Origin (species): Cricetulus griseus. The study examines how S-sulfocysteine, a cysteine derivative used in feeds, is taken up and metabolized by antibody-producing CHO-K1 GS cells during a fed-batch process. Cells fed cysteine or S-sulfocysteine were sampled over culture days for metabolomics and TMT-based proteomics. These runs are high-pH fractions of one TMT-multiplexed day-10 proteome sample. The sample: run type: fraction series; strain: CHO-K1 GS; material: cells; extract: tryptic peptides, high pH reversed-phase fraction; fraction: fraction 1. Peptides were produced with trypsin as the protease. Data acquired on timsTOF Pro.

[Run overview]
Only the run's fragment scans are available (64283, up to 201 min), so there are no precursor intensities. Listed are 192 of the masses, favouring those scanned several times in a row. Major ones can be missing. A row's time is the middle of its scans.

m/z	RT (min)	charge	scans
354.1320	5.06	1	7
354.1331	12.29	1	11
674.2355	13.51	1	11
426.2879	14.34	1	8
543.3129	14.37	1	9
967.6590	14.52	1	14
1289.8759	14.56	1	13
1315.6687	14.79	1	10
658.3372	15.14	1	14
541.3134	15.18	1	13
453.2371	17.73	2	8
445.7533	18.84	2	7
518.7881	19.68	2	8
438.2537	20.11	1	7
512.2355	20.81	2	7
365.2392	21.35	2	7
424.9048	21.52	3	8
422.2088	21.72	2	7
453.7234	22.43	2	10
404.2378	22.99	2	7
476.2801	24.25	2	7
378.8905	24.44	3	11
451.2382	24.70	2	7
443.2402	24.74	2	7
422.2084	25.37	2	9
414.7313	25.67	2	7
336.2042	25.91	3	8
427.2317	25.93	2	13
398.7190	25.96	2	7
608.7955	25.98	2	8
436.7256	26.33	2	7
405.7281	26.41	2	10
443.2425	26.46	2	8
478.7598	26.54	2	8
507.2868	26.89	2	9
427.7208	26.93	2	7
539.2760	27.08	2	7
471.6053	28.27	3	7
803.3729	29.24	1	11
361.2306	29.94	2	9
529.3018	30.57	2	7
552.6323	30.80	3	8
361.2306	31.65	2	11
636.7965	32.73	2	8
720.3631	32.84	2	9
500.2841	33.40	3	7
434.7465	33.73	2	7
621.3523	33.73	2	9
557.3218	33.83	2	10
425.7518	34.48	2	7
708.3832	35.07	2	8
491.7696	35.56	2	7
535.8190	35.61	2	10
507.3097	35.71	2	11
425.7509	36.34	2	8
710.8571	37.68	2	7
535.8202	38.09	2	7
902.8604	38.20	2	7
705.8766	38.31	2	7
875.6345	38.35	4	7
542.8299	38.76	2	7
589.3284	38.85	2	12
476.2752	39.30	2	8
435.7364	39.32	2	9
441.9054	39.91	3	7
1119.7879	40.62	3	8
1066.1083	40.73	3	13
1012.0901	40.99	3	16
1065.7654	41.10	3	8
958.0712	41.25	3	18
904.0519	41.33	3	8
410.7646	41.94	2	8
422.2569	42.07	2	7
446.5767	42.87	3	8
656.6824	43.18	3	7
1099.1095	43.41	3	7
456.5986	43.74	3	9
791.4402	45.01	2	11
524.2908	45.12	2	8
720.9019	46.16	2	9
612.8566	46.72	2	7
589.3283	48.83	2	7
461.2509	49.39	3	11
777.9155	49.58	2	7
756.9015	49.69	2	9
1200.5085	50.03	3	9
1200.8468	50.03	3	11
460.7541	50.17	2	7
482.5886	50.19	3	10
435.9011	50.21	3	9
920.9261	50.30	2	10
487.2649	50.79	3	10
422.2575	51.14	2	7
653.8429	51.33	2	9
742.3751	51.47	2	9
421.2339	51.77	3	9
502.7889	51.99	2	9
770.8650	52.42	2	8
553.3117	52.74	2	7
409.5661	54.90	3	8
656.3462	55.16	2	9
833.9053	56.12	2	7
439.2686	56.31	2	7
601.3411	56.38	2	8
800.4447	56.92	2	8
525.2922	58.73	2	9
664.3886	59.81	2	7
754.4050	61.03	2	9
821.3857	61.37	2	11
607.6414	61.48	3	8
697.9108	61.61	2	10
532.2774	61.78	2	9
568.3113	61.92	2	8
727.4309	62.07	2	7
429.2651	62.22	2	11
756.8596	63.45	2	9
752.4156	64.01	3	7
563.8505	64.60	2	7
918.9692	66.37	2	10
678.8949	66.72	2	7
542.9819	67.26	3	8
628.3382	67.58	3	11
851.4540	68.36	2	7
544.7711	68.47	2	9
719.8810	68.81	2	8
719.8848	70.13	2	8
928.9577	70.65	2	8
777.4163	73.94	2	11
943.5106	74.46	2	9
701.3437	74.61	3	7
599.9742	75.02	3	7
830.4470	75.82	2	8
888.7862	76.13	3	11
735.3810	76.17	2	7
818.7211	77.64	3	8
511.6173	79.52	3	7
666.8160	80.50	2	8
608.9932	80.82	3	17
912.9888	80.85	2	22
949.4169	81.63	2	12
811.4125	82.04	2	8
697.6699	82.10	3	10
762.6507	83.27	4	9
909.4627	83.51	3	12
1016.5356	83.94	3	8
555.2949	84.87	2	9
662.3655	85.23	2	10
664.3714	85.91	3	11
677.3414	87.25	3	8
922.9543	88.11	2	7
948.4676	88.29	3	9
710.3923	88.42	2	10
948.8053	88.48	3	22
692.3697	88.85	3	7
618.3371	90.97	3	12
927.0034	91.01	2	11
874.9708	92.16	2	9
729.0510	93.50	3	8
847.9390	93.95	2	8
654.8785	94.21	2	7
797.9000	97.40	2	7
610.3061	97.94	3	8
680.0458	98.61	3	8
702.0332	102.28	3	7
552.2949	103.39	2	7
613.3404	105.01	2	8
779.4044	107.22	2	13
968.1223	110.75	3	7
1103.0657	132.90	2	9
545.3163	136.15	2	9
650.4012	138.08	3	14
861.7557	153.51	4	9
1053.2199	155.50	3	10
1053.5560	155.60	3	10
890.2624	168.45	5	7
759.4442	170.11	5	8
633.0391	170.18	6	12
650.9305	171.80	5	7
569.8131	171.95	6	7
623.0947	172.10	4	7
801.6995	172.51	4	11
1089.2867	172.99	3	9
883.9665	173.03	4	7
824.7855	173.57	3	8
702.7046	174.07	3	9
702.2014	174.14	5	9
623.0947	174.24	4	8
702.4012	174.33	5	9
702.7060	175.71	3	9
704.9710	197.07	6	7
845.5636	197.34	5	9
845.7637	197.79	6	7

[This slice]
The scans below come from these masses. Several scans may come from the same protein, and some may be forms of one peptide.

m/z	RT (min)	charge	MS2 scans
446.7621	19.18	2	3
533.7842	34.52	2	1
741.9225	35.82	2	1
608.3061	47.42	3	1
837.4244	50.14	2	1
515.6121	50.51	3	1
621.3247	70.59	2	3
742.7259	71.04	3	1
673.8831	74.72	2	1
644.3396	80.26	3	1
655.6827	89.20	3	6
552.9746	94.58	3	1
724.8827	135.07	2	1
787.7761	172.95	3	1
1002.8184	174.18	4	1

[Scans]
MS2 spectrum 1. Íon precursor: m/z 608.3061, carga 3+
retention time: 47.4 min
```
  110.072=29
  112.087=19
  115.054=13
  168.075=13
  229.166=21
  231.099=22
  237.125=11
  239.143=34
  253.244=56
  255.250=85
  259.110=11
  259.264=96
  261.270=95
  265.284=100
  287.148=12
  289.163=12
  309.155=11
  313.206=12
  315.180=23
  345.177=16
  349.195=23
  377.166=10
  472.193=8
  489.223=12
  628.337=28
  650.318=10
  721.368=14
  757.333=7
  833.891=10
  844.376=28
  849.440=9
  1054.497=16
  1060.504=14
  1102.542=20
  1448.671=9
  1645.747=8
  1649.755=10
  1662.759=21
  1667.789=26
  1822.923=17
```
Call: [+304.2071]-ATEDQLSERPC[+57.0215]GR, probability 0.90
Protein: Rho guanine nucleotide exchange factor 6-like protein (H671_xg19914, A0A061HYN6)
Identified fragments:
112.087 imm R-17
472.193 y4-17
489.223 y4
721.368 b4
757.333 y6-17
844.376 y7-17
849.440 b5
1102.542 y9

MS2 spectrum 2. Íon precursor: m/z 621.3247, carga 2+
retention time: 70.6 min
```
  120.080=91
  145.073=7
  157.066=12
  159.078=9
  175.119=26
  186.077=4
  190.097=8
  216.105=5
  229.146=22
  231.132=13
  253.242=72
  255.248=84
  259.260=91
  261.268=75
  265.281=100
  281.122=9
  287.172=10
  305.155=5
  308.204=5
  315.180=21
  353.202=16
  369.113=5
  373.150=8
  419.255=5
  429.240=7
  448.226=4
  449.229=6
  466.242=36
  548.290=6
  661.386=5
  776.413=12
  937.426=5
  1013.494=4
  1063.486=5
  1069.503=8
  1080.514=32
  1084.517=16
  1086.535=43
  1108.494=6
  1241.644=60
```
Call: [+304.2071]-NELDSGFR, probability 0.75
Protein: Translin (TSN, P97891), if the peptide is right
Identified fragments:
120.080 imm F
175.119 y1
419.255 b1
448.226 y4-18
466.242 y4
661.386 b3
776.413 b4
1241.644 prec

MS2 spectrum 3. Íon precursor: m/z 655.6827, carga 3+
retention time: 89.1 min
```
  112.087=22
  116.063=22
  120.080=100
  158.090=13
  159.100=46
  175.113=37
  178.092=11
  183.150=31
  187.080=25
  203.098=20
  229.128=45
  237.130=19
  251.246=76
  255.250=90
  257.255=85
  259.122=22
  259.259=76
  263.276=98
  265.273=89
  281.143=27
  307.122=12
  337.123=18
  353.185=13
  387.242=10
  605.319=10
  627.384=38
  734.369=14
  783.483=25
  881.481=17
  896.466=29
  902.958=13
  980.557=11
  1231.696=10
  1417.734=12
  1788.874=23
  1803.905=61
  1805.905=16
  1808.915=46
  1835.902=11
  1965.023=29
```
Call: [+304.2071]-GEGGEFSVDRPIIER, probability 0.90
Protein: Plasminogen activator inhibitor 1 RNA-binding protein isoform X2 (Serbp1, A0A8C2MCV4)
Identified fragments:
112.087 imm R-17
120.080 imm F
158.090 y1-17
605.319 b4
627.384 y5
734.369 b5
783.483 y6
881.481 y7-17
980.557 y8-17
1231.696 y10
1417.734 y12

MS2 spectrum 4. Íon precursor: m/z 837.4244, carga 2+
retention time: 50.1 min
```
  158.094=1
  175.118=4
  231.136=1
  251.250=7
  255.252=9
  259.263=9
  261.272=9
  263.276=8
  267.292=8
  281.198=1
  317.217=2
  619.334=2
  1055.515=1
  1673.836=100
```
Call: [+304.2071]-GEGAPGQPAEDSVR, probability 0.60
Protein: Forkhead box protein P4 isoform X1 (Foxp4, A0A8C2LN57), if the peptide is right
Identified fragments:
158.094 y1-17
175.118 y1
619.334 b4
1055.515 y10
1673.836 prec

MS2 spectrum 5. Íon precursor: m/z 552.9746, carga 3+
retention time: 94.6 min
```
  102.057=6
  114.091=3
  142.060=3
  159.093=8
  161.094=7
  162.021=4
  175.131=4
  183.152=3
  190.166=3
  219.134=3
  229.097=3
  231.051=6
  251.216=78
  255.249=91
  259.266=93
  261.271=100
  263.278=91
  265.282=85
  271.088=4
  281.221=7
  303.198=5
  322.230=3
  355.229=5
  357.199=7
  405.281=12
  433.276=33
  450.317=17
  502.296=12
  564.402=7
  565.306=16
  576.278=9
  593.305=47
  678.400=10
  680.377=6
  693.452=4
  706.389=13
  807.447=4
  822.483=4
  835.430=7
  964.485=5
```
Call: [+304.2071]-QC[+57.0215]LEEELK[+304.2071], probability 0.99
Protein: Rho guanine nucleotide exchange factor 6-like protein (H671_xg19914, A0A061HYN6)
Identified fragments:
405.281 a1
433.276 b1
564.402 y2
565.306 a2
576.278 b2-17
593.305 b2
678.400 a3
693.452 y3
706.389 b3
822.483 y4
835.430 b4
964.485 b5

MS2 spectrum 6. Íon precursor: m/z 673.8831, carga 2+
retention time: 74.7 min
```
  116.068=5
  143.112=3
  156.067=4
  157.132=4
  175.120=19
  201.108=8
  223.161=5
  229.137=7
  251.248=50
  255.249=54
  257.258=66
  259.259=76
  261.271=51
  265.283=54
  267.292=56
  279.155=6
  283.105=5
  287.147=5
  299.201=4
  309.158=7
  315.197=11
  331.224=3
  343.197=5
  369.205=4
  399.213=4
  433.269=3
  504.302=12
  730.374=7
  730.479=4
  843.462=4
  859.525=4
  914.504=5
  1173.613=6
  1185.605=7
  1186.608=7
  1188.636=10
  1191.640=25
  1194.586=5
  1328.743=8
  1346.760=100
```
Call: [+304.2071]-QAILETPDR, probability 0.90
Protein: Forkhead box protein P4 isoform X1 (Foxp4, A0A8C2LN57)
Identified fragments:
175.120 y1
433.269 b1
504.302 b2
730.374 y6
730.479 b4
843.462 y7
859.525 b5
914.504 y8
1346.760 prec

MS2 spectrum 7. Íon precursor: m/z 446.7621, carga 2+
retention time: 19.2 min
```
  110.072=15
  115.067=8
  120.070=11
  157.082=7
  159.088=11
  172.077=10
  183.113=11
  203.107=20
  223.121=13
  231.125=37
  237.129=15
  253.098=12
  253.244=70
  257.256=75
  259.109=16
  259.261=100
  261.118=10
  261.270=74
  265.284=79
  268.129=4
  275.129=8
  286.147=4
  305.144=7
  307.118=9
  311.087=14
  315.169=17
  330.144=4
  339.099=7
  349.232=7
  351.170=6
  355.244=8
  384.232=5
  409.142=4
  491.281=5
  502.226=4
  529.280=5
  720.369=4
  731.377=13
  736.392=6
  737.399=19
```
Call: no reliable match

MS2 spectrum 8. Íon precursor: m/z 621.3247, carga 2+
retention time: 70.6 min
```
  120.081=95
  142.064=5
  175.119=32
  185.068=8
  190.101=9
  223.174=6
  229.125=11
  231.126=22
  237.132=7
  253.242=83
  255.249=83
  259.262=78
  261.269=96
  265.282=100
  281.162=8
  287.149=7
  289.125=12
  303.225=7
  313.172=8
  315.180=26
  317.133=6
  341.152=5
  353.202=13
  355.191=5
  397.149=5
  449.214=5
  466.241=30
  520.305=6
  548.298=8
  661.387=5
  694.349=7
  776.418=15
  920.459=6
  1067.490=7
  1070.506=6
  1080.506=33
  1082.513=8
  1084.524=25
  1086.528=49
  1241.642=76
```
Call: [+304.2071]-NELDSGFR, probability 0.65
Protein: Translin (TSN, P97891), if the peptide is right
Identified fragments:
120.081 imm F
175.119 y1
449.214 y4-17
466.241 y4
520.305 a2
548.298 b2
661.387 b3
694.349 y6
776.418 b4
920.459 b6
1241.642 prec

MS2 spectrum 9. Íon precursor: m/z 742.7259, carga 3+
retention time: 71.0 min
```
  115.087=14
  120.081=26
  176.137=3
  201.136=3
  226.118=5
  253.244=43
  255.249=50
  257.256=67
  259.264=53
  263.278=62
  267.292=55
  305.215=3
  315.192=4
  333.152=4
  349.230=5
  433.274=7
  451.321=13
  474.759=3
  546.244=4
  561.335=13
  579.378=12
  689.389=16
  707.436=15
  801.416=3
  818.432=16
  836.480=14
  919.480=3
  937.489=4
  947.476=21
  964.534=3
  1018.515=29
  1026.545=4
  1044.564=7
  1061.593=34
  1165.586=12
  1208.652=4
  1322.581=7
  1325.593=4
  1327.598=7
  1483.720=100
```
Call: [+304.2071]-QQQEEAFPQEQQK[+304.2071], probability 0.99
Protein: heparosan-N-sulfate-glucuronate 5-epimerase (Glce, A0A9J7G0M2)
Identified fragments:
120.081 imm F
305.215 tag ion
433.274 b1
451.321 y1
561.335 b2
579.378 y2
689.389 b3
707.436 y3
801.416 b4-17
818.432 b4
836.480 y4
919.480 a5
947.476 b5
964.534 y5
1018.515 b6
1044.564 y6-17
1061.593 y6
1165.586 b7
1208.652 y7

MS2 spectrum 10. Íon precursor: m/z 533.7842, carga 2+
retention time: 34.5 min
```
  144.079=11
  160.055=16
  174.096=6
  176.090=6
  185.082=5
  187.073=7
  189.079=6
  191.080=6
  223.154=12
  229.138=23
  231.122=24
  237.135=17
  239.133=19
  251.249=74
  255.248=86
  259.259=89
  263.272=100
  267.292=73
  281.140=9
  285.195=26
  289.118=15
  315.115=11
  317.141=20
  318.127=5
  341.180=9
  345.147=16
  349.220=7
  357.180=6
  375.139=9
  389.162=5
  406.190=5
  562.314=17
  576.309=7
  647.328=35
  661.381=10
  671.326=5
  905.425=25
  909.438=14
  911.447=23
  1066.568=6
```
Call: [+304.2071]-DAAVAC[+57.0215]R, probability 0.90
Protein: Soluble scavenger receptor cysteine-rich domain-containing protein SSC5D (Ssc5d, A0A9J7GIE1)
Identified fragments:
317.141 y2-18
318.127 y2-17
389.162 y3-17
406.190 y3
562.314 b3
647.328 y6
661.381 b4
1066.568 prec

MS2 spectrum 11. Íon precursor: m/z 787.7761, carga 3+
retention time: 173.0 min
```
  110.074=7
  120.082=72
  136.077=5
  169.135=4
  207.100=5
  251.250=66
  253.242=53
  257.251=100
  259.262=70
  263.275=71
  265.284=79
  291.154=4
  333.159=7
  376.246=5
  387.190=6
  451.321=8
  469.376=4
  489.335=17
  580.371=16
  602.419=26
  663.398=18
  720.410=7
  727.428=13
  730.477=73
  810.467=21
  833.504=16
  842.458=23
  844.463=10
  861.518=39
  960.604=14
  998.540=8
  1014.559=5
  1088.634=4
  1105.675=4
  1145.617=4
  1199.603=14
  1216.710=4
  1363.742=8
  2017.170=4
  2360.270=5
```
Call: [+304.2071]-ALLQMVQQFGVDFEK[+304.2071], probability 0.99
Protein: Dynamin-2 (Dnm2, A0A8C2M6W4)
Identified fragments:
120.082 imm F
376.246 b1
451.321 y1
489.335 b2
580.371 y2
602.419 b3
727.428 y3
730.477 b4
842.458 y4
861.518 b5
960.604 b6
998.540 y6
1088.634 b7
1145.617 y7
1216.710 b8

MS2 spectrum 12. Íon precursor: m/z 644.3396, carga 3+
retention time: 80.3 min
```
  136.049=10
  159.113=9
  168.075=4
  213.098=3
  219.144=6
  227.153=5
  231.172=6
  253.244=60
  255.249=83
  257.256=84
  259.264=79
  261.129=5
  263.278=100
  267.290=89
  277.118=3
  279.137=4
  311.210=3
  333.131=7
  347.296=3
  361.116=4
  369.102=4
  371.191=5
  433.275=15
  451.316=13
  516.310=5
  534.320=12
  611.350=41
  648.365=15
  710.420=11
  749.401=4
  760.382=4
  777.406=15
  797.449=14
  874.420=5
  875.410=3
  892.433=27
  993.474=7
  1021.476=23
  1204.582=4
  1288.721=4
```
Call: [+304.2071]-QTNEDELSVC[+57.0215]K[+304.2071], probability 0.99
Protein: Rho guanine nucleotide exchange factor 6-like protein (H671_xg19914, A0A061HYN6)
Identified fragments:
433.275 b1
451.316 y1
516.310 b2-18
534.320 b2
611.350 y2
648.365 b3
710.420 y3
760.382 b4-17
777.406 b4
797.449 y4
874.420 b5-18
875.410 b5-17
892.433 b5
993.474 a6
1021.476 b6

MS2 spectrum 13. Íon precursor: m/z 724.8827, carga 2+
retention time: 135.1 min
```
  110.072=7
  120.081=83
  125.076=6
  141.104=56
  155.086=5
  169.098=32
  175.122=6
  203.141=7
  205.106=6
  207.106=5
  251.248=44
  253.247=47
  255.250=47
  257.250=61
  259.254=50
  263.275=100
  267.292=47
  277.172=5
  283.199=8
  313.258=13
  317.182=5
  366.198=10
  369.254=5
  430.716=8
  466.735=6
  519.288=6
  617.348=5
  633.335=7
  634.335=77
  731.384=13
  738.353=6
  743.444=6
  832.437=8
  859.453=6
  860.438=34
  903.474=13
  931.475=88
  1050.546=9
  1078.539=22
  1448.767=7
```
Call: [+304.2071]-VDDPEAFPALA, probability 0.99
Protein: Plasminogen activator inhibitor 1 RNA-binding protein isoform X2 (Serbp1, A0A8C2MCV4)
Identified fragments:
120.081 imm F
203.141 y2
634.335 b3
731.384 b4
832.437 a5
860.438 b5
903.474 a6
931.475 b6
1050.546 a7
1078.539 b7
1448.767 prec

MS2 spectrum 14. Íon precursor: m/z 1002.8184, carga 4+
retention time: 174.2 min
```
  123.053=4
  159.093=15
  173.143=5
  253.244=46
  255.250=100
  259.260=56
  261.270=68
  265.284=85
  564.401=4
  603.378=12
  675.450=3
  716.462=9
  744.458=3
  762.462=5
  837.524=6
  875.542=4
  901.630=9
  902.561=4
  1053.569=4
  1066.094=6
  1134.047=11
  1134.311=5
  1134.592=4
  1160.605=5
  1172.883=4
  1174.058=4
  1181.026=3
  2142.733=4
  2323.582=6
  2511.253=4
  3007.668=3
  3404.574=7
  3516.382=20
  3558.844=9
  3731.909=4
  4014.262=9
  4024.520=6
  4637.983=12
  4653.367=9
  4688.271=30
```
Call: no reliable match

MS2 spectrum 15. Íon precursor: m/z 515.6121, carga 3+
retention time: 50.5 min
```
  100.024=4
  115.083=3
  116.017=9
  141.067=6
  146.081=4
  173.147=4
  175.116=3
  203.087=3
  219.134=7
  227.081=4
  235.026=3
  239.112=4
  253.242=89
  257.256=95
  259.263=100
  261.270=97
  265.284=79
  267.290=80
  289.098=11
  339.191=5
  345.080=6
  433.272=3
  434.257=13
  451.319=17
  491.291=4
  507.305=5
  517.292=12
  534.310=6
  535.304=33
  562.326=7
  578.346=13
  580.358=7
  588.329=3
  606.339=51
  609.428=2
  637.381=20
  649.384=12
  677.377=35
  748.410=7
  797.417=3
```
Call: [+304.2071]-ETAAAC[+57.0215]GEK[+304.2071], probability 0.99
Protein: Translin (TSN, P97891)
Identified fragments:
289.098 AC[+57.0215]G internal
434.257 b1
451.319 y1
507.305 a2
517.292 b2-18
535.304 b2
578.346 a3
580.358 y2
588.329 b3-18
606.339 b3
637.381 y3
649.384 a4
677.377 b4
748.410 b5
797.417 y4

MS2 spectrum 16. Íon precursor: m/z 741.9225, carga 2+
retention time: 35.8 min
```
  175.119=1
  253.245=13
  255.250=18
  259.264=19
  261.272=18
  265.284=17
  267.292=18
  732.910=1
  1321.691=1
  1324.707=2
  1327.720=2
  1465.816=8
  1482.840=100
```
Call: [+304.2071]-EESEK[+304.2071]PR, probability 0.60
Protein: Chromobox protein-like 1 (I79_005678, G3H5T7), if the peptide is right
Identified fragments:
175.119 y1
732.910 prec-18(2+)
1482.840 prec

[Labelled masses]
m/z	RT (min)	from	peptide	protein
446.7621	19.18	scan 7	unassigned	-
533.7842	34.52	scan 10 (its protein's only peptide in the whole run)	[+304.2071]-DAAVAC[+57.0215]R	Ssc5d (rests on one peptide)
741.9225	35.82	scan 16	[+304.2071]-EESEK[+304.2071]PR (uncertain)	Chromobox protein-like 1 (G3H5T7), if the peptide is right
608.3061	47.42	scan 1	[+304.2071]-ATEDQLSERPC[+57.0215]GR	Rho guanine nucleotide exchange factor 6-like protein (A0A061HYN6)
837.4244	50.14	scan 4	[+304.2071]-GEGAPGQPAEDSVR (uncertain)	Foxp4, if the peptide is right
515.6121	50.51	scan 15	[+304.2071]-ETAAAC[+57.0215]GEK[+304.2071]	TSN
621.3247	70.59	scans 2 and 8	[+304.2071]-NELDSGFR (uncertain)	TSN, if the peptide is right
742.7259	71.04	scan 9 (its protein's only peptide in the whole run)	[+304.2071]-QQQEEAFPQEQQK[+304.2071]	Glce (rests on one peptide)
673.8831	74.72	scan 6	[+304.2071]-QAILETPDR	Foxp4
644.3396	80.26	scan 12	[+304.2071]-QTNEDELSVC[+57.0215]K[+304.2071]	Rho guanine nucleotide exchange factor 6-like protein (A0A061HYN6)
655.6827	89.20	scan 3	[+304.2071]-GEGGEFSVDRPIIER	Serbp1
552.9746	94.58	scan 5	[+304.2071]-QC[+57.0215]LEEELK[+304.2071]	Rho guanine nucleotide exchange factor 6-like protein (A0A061HYN6)
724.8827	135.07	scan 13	[+304.2071]-VDDPEAFPALA	Serbp1
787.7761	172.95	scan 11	[+304.2071]-ALLQMVQQFGVDFEK[+304.2071]	Dnm2
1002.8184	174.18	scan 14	unassigned	-

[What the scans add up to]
- Scans 1, 5 and 12: 3 peptides of Rho guanine nucleotide exchange factor 6-like protein (H671_xg19914, A0A061HYN6). These scans cover residues 132-144, 196-206 and 756-763 of its 795 residues.
- Scans 3 and 13: 2 peptides of Plasminogen activator inhibitor 1 RNA-binding protein isoform X2 (Serbp1, A0A8C2MCV4). These scans cover residues 146-160 and 397-407 of its 407 residues.